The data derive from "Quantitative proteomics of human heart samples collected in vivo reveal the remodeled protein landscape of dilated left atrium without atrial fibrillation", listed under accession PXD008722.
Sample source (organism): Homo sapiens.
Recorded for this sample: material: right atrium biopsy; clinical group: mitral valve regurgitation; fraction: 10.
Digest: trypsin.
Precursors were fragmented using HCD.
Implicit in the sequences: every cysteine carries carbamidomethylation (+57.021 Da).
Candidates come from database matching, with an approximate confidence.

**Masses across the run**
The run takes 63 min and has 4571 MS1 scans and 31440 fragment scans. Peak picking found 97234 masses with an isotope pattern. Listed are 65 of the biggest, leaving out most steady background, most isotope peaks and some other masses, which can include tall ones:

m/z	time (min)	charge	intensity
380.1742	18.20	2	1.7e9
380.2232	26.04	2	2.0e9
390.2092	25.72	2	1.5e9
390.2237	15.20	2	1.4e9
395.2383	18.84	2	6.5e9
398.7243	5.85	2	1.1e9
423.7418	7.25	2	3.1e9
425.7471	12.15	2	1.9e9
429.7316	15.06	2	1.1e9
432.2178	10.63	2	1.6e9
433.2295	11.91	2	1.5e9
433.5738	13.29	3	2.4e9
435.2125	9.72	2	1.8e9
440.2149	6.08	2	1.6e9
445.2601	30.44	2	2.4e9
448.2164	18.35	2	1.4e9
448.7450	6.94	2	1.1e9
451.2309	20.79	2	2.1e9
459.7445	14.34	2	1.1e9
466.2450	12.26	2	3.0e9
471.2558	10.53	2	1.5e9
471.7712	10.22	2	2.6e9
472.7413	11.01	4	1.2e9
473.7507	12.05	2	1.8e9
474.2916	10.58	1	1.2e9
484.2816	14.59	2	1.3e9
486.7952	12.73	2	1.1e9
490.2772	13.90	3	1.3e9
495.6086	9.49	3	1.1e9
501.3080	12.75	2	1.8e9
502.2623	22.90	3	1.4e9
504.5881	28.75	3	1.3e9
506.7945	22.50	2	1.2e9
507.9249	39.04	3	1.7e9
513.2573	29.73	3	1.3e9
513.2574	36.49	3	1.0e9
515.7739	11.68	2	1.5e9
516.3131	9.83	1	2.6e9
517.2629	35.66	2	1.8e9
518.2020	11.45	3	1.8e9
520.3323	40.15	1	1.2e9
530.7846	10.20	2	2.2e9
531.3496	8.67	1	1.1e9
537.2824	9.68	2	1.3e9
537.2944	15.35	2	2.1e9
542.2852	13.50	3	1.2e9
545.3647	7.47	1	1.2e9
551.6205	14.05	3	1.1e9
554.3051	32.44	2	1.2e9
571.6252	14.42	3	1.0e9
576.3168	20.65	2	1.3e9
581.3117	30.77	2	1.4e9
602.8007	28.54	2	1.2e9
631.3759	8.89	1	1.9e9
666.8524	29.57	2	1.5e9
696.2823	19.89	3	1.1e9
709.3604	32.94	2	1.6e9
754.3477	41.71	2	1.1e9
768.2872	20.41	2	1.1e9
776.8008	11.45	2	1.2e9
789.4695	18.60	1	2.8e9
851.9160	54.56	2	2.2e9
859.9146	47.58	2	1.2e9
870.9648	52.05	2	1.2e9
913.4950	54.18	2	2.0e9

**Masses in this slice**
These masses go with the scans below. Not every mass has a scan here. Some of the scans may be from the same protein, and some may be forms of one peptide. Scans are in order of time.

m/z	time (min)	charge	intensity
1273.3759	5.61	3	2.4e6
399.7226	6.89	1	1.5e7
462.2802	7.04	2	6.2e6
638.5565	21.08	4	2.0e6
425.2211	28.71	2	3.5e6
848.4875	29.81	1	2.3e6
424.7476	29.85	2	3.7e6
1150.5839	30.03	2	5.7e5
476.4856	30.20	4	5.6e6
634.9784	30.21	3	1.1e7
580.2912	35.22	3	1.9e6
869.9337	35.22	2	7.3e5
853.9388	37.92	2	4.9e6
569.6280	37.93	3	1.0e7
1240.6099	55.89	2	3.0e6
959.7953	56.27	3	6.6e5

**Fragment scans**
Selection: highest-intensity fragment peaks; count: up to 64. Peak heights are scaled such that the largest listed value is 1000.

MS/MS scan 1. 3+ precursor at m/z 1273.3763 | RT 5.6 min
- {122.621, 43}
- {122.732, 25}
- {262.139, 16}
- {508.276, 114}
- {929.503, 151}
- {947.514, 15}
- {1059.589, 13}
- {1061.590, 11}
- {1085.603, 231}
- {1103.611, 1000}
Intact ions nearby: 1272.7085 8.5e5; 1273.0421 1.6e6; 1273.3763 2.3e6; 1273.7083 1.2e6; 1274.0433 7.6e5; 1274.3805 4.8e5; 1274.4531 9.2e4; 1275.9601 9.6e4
Peaks accounted for: no ion series assigned
Best hit: unidentified

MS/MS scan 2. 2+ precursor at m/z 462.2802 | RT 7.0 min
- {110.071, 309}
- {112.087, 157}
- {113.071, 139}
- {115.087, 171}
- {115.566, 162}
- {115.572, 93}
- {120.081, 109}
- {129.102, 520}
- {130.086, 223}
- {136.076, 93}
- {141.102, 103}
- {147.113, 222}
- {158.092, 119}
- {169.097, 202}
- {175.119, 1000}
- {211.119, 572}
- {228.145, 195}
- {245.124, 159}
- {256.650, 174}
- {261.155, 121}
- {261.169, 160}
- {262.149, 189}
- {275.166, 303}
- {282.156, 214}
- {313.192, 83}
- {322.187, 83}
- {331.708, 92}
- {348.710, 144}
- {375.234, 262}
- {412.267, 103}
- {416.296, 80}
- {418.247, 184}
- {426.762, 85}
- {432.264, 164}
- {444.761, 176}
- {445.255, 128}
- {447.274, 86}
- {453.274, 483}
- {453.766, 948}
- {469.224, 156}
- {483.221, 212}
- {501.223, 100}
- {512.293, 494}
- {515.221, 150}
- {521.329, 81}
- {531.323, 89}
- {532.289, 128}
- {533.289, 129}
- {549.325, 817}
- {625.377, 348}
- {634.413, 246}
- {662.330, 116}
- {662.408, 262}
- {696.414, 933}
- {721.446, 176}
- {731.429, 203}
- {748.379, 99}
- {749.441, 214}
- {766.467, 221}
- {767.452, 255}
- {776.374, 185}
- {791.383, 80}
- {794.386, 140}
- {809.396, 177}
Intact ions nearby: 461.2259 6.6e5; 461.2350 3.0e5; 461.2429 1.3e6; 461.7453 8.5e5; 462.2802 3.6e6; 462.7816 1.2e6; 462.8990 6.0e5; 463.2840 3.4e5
Peaks accounted for:
- y(1), 175.119
- y(2), 262.149
- y(3), 375.234
- y(4), 512.293
- y(4)^2, 256.650
- y(5), 625.377
- y(5)^2, 313.192
- y(6), 696.414
- y(6)^2, 348.710
- y(7)^2, 426.762
- b(2), 228.145
- b(4), 412.267
- b(5), 549.325
- b(5)^2, 275.166
- b(6), 662.408
- b(6)^2, 331.708
- b(7), 749.441
- y(1)-NH3, 158.092
- y(2)-NH3, 245.124
- y(7)-NH3^2, 418.247
- b(2)-NH3, 211.119
- b(3)-NH3, 282.156
- b(7)-H2O, 731.429
- a(5), 521.329
- a(6), 634.413
- a(7), 721.446
- p-H2O^2, 453.274
- p-NH3^2, 453.766
- int. ALH, 322.187
- imm H, 110.071
- imm R-NH3, 112.087
Best hit: ARALHISR
Estimated probability: 0.99
Next best: none in contention
From: Methylcrotonoyl-CoA carboxylase beta chain, mitochondrial (MCCC2, Q9HCC0)

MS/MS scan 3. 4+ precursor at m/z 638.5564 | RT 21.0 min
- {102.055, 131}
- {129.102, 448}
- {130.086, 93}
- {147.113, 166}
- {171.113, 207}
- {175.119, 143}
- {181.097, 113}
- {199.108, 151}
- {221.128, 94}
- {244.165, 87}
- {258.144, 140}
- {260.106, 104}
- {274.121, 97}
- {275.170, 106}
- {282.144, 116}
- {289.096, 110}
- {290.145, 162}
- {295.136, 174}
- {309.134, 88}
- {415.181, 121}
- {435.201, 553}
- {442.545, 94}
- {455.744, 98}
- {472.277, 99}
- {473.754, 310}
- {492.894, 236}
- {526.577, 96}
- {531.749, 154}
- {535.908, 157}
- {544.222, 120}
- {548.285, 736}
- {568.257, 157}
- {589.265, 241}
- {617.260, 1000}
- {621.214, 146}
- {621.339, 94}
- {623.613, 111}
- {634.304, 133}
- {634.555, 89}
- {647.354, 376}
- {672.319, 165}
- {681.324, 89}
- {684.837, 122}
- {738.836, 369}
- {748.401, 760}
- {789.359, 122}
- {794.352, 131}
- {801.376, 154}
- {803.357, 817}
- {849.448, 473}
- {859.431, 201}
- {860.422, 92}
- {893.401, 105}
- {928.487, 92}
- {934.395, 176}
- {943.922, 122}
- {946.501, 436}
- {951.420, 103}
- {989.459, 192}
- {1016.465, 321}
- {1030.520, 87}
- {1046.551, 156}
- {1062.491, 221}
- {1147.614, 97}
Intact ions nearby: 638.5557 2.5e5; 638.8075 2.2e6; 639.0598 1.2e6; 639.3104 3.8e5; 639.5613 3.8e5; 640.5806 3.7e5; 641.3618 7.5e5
Peaks accounted for:
- y(1), 147.113
- y(2), 275.170
- y(3), 435.201
- y(4), 548.285
- y(5), 647.354
- y(6), 748.401
- y(7), 849.448
- y(8), 946.501
- y(8)^2, 473.754
- b(4), 617.260
- b(4)^2, 309.134
- b(7), 934.395
- b(8), 1062.491
- b(8)^2, 531.749
- b(11)^2, 681.324
- b(12)^2, 738.836
- b(12)^3, 492.894
- b(13)^2, 803.357
- b(13)^3, 535.908
- b(14)^3, 568.257
- y(1)-H2O, 129.102
- y(1)-NH3, 130.086
- y(2)-NH3, 258.144
- y(8)-H2O, 928.487
- b(11)-H2O^2, 672.319
- b(13)-H2O^2, 794.352
- b(15)-H2O^2, 893.401
- b(16)-H2O^2, 943.922
- a(4), 589.265
- p-NH3^4, 634.304
- int. PT-CO, 171.113
- int. PT-H2O, 181.097
- int. PT, 199.108
- int. IC, 274.121
- int. CQ, 289.096
- int. PTTD, 415.181
- int. PTTDE, 544.222
- imm E, 102.055
- p-NH3^4 isotope, 634.555
Best hit: YRCHPGYKPTTDEPTTVICQK
Estimated probability: 0.99
Next best: none in contention
From: C4b-binding protein alpha chain (C4BPA, P04003)

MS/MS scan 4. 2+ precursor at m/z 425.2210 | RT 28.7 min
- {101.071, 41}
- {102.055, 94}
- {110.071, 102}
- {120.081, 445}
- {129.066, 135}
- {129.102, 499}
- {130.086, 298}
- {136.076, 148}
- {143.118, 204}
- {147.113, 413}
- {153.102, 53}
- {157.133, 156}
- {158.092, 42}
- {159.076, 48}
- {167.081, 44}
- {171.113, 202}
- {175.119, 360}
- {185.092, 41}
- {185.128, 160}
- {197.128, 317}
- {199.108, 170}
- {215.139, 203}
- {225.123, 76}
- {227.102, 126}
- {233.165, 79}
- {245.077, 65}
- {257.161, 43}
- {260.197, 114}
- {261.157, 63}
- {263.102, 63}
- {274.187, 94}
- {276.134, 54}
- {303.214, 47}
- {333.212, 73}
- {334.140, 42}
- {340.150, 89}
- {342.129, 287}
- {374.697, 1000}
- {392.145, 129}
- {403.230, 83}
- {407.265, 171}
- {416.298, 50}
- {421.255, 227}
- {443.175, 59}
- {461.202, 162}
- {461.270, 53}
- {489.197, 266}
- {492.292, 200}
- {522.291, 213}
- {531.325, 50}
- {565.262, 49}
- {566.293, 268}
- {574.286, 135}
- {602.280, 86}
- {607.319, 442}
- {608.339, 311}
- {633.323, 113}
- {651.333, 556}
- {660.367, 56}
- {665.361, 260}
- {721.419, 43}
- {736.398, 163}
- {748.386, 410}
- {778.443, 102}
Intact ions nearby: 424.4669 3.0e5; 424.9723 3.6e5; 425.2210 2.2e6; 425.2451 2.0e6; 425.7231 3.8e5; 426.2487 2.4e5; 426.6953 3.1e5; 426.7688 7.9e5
Peaks accounted for:
- y(1), 147.113
- y(2), 260.197
- y(3), 407.265
- y(4), 522.291
- y(5), 651.333
- y(6), 748.386
- y(6)^2, 374.697
- b(2), 199.108
- b(4), 443.175
- y(1)-H2O, 129.102
- y(1)-NH3, 130.086
- y(5)-H2O, 633.323
- a(2), 171.113
- int. PED, 342.129
- int. EDF, 392.145
- int. PEDF, 489.197
- int. PEDFL, 602.280
- imm E, 102.055
- imm F, 120.081
Best hit: TPEDFLK
Estimated probability: 0.95
Next best: none in contention
From: Gamma-tubulin complex component 2 (TUBGCP2, Q9BSJ2)
Likely interfering peptide: AGIFQSVK [z=2] - b(2) 129.066, y(3) 333.212, y(4) 461.270, y(5) 608.339, y(6) 721.419, y(7) 778.443

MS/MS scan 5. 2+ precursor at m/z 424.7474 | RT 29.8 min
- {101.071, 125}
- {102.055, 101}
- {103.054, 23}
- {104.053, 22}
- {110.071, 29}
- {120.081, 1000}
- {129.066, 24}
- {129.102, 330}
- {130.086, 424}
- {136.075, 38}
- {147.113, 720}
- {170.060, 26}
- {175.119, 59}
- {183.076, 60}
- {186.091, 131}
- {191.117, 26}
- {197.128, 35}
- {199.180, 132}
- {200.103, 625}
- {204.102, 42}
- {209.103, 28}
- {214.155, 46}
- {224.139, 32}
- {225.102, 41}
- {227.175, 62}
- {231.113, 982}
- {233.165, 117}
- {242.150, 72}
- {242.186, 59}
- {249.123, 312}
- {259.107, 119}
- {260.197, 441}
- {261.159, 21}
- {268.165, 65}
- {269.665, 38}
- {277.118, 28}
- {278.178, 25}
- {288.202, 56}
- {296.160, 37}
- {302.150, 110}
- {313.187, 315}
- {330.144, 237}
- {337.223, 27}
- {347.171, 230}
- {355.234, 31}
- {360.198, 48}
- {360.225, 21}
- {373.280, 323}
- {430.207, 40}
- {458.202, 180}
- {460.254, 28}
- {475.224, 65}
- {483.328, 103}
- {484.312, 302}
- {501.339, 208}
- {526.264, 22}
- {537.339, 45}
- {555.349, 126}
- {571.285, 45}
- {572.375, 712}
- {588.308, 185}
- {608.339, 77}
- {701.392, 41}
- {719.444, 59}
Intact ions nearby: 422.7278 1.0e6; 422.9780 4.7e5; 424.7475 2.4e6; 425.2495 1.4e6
Peaks accounted for:
- y(1), 147.113
- y(2), 260.197
- y(3), 373.280
- y(4), 501.339
- y(5), 572.375
- y(6), 719.444
- y(6)^2, 360.225
- b(2), 277.118
- y(1)-H2O, 129.102
- y(1)-NH3, 130.086
- y(2)-H2O, 242.186
- y(4)-H2O, 483.328
- y(4)-NH3, 484.312
- y(5)-NH3, 555.349
- y(5)-NH3^2, 278.178
- b(2)-H2O, 259.107
- b(3)-H2O, 330.144
- b(4)-H2O, 458.202
- b(5)-H2O, 571.285
- a(1), 102.055
- a(2), 249.123
- int. II-CO, 199.180
- int. AQ, 200.103
- int. QI-CO, 214.155
- int. II, 227.175
- int. QI, 242.150
- int. AQI, 313.187
- int. FAQ, 347.171
- int. QII, 355.234
- int. FAQI, 460.254
- imm Q, 101.071
- imm F, 120.081
Best hit: EFAQIIK
Estimated probability: 0.95
Next best: none in contention
From: Fumarate hydratase, mitochondrial (FH, P07954) (or a close relative)

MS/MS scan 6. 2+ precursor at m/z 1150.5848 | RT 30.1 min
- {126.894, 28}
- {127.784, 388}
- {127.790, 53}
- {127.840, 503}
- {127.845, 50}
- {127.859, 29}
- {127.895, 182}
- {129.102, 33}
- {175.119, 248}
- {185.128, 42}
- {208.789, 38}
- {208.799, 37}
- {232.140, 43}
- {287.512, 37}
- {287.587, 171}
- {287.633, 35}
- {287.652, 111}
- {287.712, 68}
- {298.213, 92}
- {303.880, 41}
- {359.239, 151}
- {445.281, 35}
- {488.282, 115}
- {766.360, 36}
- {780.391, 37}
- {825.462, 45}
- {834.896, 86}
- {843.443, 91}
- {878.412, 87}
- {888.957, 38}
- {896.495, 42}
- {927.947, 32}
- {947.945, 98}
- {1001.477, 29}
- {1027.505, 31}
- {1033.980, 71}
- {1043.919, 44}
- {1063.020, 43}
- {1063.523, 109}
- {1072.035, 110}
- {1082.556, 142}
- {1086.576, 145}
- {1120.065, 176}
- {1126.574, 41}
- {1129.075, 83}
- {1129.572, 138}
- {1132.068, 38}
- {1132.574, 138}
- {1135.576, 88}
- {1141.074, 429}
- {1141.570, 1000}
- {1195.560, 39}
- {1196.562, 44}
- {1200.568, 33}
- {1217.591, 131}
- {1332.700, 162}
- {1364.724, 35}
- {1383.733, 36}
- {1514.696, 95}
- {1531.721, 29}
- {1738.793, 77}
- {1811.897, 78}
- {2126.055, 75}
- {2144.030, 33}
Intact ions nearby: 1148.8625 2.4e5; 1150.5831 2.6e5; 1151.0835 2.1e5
Peaks accounted for:
- y(1), 175.119
- y(3), 359.239
- y(4), 488.282
- y(6), 780.391
- y(10), 1217.591
- y(14), 1531.721
- y(14)^2, 766.360
- y(15)^2, 834.896
- y(16)^2, 878.412
- y(17)^2, 927.947
- y(18)^2, 1001.477
- b(2), 185.128
- b(3), 298.213
- b(4), 445.281
- b(8), 825.462
- b(9), 896.495
- b(11), 1082.556
- b(17), 1811.897
- b(19)^2, 1027.505
- b(20)^2, 1063.020
- y(9)-NH3, 1063.523
- y(10)-NH3, 1200.568
- y(14)-NH3, 1514.696
- y(16)-NH3, 1738.793
- p-H2O^2, 1141.074
- p-NH3^2, 1141.570
Best hit: ALIFVSHGAGEHSGRYEELAR selected as M+1
Estimated probability: 0.99
Next best: none in contention
From: Monoglyceride lipase (MGLL, Q99685)

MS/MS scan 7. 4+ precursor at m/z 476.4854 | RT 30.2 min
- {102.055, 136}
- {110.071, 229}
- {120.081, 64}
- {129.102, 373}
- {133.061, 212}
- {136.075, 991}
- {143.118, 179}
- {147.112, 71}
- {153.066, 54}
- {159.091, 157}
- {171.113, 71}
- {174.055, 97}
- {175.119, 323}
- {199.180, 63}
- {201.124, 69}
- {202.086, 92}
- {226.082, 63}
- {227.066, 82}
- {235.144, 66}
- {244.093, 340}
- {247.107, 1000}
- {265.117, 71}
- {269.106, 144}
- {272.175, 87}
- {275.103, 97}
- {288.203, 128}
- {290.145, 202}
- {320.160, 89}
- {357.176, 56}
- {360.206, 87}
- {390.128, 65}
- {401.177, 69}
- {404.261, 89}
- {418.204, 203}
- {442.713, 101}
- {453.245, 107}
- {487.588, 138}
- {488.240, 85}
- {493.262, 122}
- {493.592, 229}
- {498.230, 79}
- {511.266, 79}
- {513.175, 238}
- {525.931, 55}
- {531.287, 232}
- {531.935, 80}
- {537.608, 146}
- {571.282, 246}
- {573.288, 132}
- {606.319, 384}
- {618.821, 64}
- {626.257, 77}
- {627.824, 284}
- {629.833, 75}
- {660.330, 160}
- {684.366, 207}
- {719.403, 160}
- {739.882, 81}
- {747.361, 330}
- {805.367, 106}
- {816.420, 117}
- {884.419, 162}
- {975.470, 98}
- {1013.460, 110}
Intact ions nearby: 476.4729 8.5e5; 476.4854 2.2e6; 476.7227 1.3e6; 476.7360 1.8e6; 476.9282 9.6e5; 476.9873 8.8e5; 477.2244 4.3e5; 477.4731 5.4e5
Peaks accounted for:
- y(1), 175.119
- y(2), 290.145
- y(3), 418.204
- y(4), 531.287
- y(5), 660.330
- y(6), 747.361
- y(7), 884.419
- y(7)^2, 442.713
- y(8), 1013.460
- y(9)^2, 571.282
- y(10)^2, 627.824
- y(11)^2, 684.366
- y(13)^3, 537.608
- y(3)-NH3, 401.177
- y(8)-H2O^2, 498.230
- y(10)-H2O^2, 618.821
- y(12)-NH3^2, 739.882
- b(2)-H2O, 275.103
- b(3)-H2O, 390.128
- a(1), 102.055
- a(2), 265.117
- int. DQ, 244.093
- int. DQL, 357.176
- imm H, 110.071
- imm Y, 136.075
Best hit: EYDQLLKEHSELQDR
Estimated probability: 0.99
Next best: none in contention
From: B-cell receptor-associated protein 29 (BCAP29, Q9UHQ4)
Likely interfering peptide: MHEDINEEWISDKTR [z=4] - b(2) 269.106, y(3) 404.261, b(4) 513.175, y(5) 606.319, b(5) 626.257, y(6) 719.403

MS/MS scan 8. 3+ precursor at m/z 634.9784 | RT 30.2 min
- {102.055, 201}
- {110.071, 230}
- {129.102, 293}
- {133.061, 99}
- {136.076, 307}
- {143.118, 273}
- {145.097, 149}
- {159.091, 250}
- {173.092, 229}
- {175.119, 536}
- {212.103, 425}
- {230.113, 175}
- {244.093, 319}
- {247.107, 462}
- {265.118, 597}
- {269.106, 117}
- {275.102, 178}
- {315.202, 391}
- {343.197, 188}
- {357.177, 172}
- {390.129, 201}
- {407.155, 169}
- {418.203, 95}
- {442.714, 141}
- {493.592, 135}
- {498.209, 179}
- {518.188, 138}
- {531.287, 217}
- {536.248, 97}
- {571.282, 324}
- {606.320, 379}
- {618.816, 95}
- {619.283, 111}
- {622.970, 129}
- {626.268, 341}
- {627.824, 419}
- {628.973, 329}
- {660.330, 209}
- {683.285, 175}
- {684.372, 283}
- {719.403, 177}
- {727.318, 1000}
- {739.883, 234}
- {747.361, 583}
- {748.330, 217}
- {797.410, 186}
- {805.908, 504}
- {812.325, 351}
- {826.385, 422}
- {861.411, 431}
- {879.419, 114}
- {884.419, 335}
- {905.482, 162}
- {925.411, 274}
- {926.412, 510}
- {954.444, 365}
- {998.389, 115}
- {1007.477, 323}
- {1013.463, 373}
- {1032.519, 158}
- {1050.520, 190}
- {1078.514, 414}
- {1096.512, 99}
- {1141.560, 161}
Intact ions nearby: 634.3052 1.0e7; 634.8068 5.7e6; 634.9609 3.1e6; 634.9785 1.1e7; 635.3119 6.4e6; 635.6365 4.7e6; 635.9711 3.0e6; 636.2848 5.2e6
Same neutral mass as scan 7, in a different charge state and at about the same time. The peaks in common include that scan's y(5), y(6), y(7), y(7)^2, y(8), y(9)^2, y(10)^2 and y(11)^2.
Peaks accounted for:
- y(1), 175.119
- y(3), 418.203
- y(4), 531.287
- y(5), 660.330
- y(6), 747.361
- y(7), 884.419
- y(7)^2, 442.714
- y(8), 1013.463
- y(9), 1141.560
- y(9)^2, 571.282
- y(10)^2, 627.824
- y(11)^2, 684.372
- y(13)^2, 805.908
- y(10)-H2O^2, 618.816
- y(12)-NH3^2, 739.883
- b(2)-H2O, 275.102
- b(3)-H2O, 390.129
- b(4)-H2O, 518.188
- a(1), 102.055
- a(2), 265.118
- p-H2O^3, 628.973
- int. DQL, 357.177
- int. YDQ, 407.155
- imm H, 110.071
- imm Y, 136.076
Best hit: EYDQLLKEHSELQDR
Estimated probability: 0.99
Next best: none in contention
From: B-cell receptor-associated protein 29 (BCAP29, Q9UHQ4)
Likely interfering peptide: MHEDINEEWISDKTR [z=3] - b(2) 269.106, y(5) 606.320, y(6) 719.403, y(7) 905.482, b(8) 998.389

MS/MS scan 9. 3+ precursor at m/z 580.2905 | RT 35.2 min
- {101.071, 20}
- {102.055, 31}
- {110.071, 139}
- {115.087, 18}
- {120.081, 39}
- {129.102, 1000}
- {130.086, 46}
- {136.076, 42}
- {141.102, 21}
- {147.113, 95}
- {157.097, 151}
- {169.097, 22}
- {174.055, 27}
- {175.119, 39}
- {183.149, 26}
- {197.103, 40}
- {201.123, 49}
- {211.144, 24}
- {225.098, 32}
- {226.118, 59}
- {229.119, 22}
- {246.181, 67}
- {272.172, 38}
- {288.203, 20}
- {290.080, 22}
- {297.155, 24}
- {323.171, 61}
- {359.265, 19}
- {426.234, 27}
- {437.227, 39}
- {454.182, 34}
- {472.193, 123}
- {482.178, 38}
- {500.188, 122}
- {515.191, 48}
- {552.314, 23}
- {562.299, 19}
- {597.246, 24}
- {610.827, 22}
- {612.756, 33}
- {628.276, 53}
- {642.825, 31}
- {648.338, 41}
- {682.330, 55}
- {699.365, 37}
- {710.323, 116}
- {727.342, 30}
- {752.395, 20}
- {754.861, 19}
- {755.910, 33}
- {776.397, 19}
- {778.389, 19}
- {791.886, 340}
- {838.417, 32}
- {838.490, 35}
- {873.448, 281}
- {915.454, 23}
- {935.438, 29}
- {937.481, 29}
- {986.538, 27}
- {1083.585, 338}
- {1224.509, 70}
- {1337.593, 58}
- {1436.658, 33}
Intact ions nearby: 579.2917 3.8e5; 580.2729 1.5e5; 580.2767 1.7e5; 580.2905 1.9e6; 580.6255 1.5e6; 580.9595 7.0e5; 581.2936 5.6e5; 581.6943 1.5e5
Peaks accounted for:
- y(1), 147.113
- y(2), 246.181
- y(3), 359.265
- y(5), 648.338
- y(6), 776.397
- y(7), 873.448
- y(7)^2, 437.227
- y(8), 986.538
- y(9), 1083.585
- y(10)^2, 610.827
- y(13)^2, 791.886
- b(2), 157.097
- y(1)-NH3, 130.086
- y(12)-NH3^2, 754.861
- a(2), 129.102
- int. PL-CO, 183.149
- int. SH-CO, 197.103
- int. PL, 211.144
- int. SH, 225.098
- int. PQ, 226.118
- int. CE, 290.080
- int. GW[Dioxidation]SH, 500.188
- int. PQCE, 515.191
- int. PQCEI, 628.276
- int. PQCEIV, 727.342
- imm Q, 101.071
- imm E, 102.055
- imm H, 110.071
Best hit: GVGW[Dioxidation]SHPLPQCEIVK
Estimated probability: 0.85
Next best: something unlisted (confidence 0.15)
From: C4b-binding protein alpha chain (C4BPA, P04003)

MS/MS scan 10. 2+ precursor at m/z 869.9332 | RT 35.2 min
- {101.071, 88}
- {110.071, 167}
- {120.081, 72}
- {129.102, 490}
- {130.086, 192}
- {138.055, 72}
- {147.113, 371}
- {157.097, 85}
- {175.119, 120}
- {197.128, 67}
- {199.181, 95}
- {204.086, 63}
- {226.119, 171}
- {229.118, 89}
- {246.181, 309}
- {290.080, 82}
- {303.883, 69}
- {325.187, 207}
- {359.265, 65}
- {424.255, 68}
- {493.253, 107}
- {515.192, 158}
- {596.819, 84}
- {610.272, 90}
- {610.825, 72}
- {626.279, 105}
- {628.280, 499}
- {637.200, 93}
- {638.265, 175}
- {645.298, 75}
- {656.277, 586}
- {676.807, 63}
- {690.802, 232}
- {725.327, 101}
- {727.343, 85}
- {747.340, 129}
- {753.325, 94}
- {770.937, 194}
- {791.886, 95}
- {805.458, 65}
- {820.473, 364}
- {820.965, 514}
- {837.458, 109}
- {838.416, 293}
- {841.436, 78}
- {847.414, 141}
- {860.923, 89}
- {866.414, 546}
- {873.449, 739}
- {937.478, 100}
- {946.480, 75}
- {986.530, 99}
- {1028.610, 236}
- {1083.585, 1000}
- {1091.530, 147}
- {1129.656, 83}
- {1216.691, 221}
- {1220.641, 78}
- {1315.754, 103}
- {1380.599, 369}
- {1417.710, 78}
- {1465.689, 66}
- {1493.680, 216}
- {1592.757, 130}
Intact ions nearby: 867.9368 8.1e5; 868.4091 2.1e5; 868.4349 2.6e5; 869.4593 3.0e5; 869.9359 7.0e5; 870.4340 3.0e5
The same neutral mass as scan 9, in a different charge state and at about the same time. The peaks in common include that scan's y(1), y(2), y(3), y(7), y(8), y(9), y(10)^2 and y(13)^2.
Peaks accounted for:
- y(1), 147.113
- y(2), 246.181
- y(3), 359.265
- y(7), 873.449
- y(8), 986.530
- y(9), 1083.585
- y(10), 1220.641
- y(10)^2, 610.825
- y(13)^2, 791.886
- b(2), 157.097
- b(6), 656.277
- b(7), 753.325
- b(8), 866.414
- b(10), 1091.530
- b(11)^2, 626.279
- b(12), 1380.599
- b(12)^2, 690.802
- b(13), 1493.680
- b(13)^2, 747.340
- b(14), 1592.757
- y(1)-NH3, 130.086
- b(6)-H2O, 638.265
- a(2), 129.102
- a(6), 628.280
- a(8), 838.416
- a(13), 1465.689
- p-H2O^2, 860.923
- int. PQ, 226.119
- int. CE, 290.080
- int. PQCE, 515.192
- int. PLPQCE, 725.327
- int. PQCEIV, 727.343
- imm Q, 101.071
- imm H, 110.071
Best hit: GVGW[Dioxidation]SHPLPQCEIVK
Estimated probability: 0.85
Next best: something unlisted (confidence 0.15)
From: C4b-binding protein alpha chain (C4BPA, P04003)

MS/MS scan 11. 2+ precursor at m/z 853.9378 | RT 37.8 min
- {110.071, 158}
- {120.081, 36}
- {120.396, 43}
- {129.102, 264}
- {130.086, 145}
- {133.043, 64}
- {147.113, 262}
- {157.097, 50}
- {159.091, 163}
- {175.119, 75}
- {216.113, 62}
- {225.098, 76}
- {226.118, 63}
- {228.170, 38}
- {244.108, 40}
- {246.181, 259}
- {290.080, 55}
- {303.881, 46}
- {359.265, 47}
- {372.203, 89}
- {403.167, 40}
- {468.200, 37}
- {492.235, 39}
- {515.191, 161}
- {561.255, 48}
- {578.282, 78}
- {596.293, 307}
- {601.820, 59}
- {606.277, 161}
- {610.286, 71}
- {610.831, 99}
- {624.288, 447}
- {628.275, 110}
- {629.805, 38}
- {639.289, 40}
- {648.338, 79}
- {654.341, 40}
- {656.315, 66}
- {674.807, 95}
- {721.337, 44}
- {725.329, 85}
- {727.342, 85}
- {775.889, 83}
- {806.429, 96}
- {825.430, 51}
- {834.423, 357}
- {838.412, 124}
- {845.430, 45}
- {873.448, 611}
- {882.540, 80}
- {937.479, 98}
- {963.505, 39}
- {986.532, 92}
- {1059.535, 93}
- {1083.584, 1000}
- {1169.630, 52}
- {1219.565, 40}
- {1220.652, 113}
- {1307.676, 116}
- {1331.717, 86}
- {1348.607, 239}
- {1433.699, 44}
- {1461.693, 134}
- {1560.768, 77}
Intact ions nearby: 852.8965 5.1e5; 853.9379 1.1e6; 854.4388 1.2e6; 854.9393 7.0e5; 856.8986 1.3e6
Compared with scan 9, the neutral mass is about 31.99 Da lighter. Recurring here: that scan's y(1), y(2), y(3), y(5), y(7), y(8), y(9) and y(10)^2. Moved by the same mass, divided by the ion's charge: scan 9's y(13)^2 to 775.889.
Peaks accounted for:
- y(1), 147.113
- y(2), 246.181
- y(3), 359.265
- y(5), 648.338
- y(7), 873.448
- y(8), 986.532
- y(9), 1083.584
- y(10), 1220.652
- y(10)^2, 610.831
- y(11), 1307.676
- y(11)^2, 654.341
- y(13)^2, 775.889
- y(14)^2, 825.430
- b(2), 157.097
- b(6), 624.288
- b(7), 721.337
- b(8), 834.423
- b(10), 1059.535
- b(11), 1219.565
- b(11)^2, 610.286
- b(12), 1348.607
- b(12)^2, 674.807
- b(13), 1461.693
- b(14), 1560.768
- y(1)-NH3, 130.086
- y(2)-H2O, 228.170
- y(10)-H2O^2, 601.820
- b(6)-H2O, 606.277
- a(2), 129.102
- a(6), 596.293
- a(8), 806.429
- a(13), 1433.699
- p-NH3^2, 845.430
- int. GW-CO, 216.113
- int. SH, 225.098
- int. PQ, 226.118
- int. GW, 244.108
- int. CE, 290.080
- int. GWSH, 468.200
- int. PQCE, 515.191
- int. PQCEI, 628.275
- int. PLPQCE, 725.329
- int. PQCEIV, 727.342
- imm H, 110.071
- imm C(cam), 133.043
- imm W, 159.091
Best hit: GVGWSHPLPQCEIVK
Estimated probability: 0.99
Next best: none in contention
From: C4b-binding protein alpha chain (C4BPA, P04003)

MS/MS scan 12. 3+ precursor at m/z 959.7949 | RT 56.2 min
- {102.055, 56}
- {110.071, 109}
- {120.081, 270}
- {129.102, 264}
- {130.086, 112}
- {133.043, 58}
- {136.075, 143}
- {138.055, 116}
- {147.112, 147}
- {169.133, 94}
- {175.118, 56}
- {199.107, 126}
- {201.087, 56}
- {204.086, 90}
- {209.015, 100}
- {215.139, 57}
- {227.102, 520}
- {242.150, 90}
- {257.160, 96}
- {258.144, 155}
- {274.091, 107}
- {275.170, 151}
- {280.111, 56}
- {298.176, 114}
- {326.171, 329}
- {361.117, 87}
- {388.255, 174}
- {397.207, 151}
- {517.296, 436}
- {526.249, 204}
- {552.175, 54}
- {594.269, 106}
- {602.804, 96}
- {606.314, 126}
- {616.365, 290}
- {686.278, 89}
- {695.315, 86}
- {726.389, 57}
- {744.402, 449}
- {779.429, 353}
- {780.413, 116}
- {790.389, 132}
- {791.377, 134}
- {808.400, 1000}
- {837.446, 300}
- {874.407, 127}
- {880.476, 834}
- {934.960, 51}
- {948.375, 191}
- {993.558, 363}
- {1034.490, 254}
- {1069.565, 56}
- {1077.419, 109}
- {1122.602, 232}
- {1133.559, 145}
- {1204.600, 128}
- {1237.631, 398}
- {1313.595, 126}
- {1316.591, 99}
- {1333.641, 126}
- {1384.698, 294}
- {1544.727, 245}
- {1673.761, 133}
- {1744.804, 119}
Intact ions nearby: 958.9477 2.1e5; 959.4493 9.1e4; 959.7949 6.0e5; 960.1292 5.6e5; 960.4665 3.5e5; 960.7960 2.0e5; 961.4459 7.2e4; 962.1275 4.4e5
Peaks accounted for:
- y(1), 147.112
- y(2), 275.170
- y(3), 388.255
- y(4), 517.296
- y(5), 616.365
- y(6), 779.429
- y(7), 880.476
- y(8), 993.558
- y(9), 1122.602
- y(10), 1237.631
- y(11), 1384.698
- y(12), 1544.727
- y(13), 1673.761
- y(14), 1744.804
- b(5), 594.269
- b(6), 695.315
- b(7), 808.400
- b(9), 1034.490
- b(10), 1133.559
- b(11), 1204.600
- b(11)^2, 602.804
- b(12), 1333.641
- y(1)-H2O, 129.102
- y(1)-NH3, 130.086
- y(2)-H2O, 257.160
- y(2)-NH3, 258.144
- b(7)-CH4SO, 744.402
- b(7)-H2O, 790.389
- b(7)-NH3, 791.377
- b(10)-CH4SO, 1069.565
- int. PE-CO, 199.107
- int. AE, 201.087
- int. TL, 215.139
- int. PE, 227.102
- int. LQ, 242.150
- int. PEV, 326.171
- int. AEC, 361.117
- int. PEVA, 397.207
- int. PEVAE, 526.249
- int. ECFD, 552.175
- int. PEVAEC, 686.278
- imm E, 102.055
- imm F, 120.081
- imm C(cam), 133.043
- imm Y, 136.075
Best hit: M[Oxidation]KGNFTLPEVAECFDEITYVELQK
Estimated probability: 0.99
Next best: none in contention
From: Heterogeneous nuclear ribonucleoprotein U (HNRNPU, Q00839)

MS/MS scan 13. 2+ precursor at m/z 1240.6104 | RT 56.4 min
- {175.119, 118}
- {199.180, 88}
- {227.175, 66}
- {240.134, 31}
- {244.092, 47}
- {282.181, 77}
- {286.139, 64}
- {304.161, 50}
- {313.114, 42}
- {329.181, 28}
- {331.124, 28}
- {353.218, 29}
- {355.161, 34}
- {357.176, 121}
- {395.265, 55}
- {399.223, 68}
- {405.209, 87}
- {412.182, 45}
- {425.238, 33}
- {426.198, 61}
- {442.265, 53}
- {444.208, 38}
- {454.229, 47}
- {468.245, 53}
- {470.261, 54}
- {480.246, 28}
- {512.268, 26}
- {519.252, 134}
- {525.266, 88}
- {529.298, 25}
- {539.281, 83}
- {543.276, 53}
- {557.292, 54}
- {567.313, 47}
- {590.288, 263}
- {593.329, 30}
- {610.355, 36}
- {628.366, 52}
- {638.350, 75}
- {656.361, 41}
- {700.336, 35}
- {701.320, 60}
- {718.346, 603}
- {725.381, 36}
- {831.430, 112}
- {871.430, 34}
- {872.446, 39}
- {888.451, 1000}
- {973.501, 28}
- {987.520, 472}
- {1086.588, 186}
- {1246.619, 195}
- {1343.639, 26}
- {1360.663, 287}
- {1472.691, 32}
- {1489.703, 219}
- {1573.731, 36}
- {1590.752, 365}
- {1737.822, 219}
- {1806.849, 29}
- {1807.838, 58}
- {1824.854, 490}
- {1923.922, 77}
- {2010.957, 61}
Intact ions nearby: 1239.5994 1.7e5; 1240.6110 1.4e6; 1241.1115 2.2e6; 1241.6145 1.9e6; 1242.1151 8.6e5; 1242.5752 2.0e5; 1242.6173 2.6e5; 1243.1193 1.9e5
Peaks accounted for:
- y(1), 175.119
- y(2), 304.161
- y(3), 405.209
- y(4), 519.252
- y(5), 590.288
- y(6), 718.346
- y(7), 831.430
- y(8), 888.451
- y(9), 987.520
- y(10), 1086.588
- y(11), 1246.619
- y(12), 1360.663
- y(13), 1489.703
- y(14), 1590.752
- y(15), 1737.822
- y(16), 1824.854
- y(17), 1923.922
- y(18), 2010.957
- b(2), 227.175
- b(4), 399.223
- b(5), 470.261
- b(6), 557.292
- b(7), 656.361
- y(6)-H2O, 700.336
- y(6)-NH3, 701.320
- y(8)-NH3, 871.430
- y(12)-NH3, 1343.639
- y(13)-NH3, 1472.691
- y(14)-NH3, 1573.731
- y(16)-H2O, 1806.849
- y(16)-NH3, 1807.838
- b(6)-H2O, 539.281
- b(7)-H2O, 638.350
- b(8)-H2O, 725.381
- b(9)-H2O, 872.446
- b(10)-H2O, 973.501
- a(2), 199.180
- a(5), 442.265
- a(6), 529.298
- a(7), 628.366
- int. EN, 244.092
- int. LGD, 286.139
- int. GDAS, 331.124
- int. LGDA, 357.176
Best hit: LLGDASVSFTENCVVGIQANTER
Estimated probability: 0.99
Next best: none in contention
From: Fumarate hydratase, mitochondrial (FH, P07954)

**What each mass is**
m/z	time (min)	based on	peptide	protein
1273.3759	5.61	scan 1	unlabelled	-
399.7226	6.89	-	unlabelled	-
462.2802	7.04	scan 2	ARALHISR	MCCC2
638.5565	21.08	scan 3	YRCHPGYKPTTDEPTTVICQK	C4BPA
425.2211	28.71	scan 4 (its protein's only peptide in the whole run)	TPEDFLK	TUBGCP2 (rests on one peptide)
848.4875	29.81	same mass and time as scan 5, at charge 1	EFAQIIK	FH (or a close relative)
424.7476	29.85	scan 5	EFAQIIK	FH (or a close relative)
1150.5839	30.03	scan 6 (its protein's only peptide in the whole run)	ALIFVSHGAGEHSGRYEELAR selected as M+1	MGLL (rests on one peptide)
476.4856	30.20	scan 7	EYDQLLKEHSELQDR	BCAP29
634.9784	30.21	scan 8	EYDQLLKEHSELQDR	BCAP29
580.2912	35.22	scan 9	GVGW[Dioxidation]SHPLPQCEIVK	C4BPA
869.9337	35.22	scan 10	GVGW[Dioxidation]SHPLPQCEIVK	C4BPA
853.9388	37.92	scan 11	GVGWSHPLPQCEIVK	C4BPA
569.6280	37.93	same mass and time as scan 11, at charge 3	GVGWSHPLPQCEIVK	C4BPA
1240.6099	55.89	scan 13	LLGDASVSFTENCVVGIQANTER	FH
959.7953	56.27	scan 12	M[Oxidation]KGNFTLPEVAECFDEITYVELQK	HNRNPU

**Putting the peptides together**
- Scans 3, 9, 10 and 11: 2 peptides of C4b-binding protein alpha chain (C4BPA, P04003). These scans cover residues 160-174 and 330-350 of its 597 residues.
- Scans 5 and 13: 2 peptides of Fumarate hydratase, mitochondrial (FH, P07954). These scans cover residues 224-230 and 422-444 of its 510 residues. 1 of the peptides could also come from a close relative.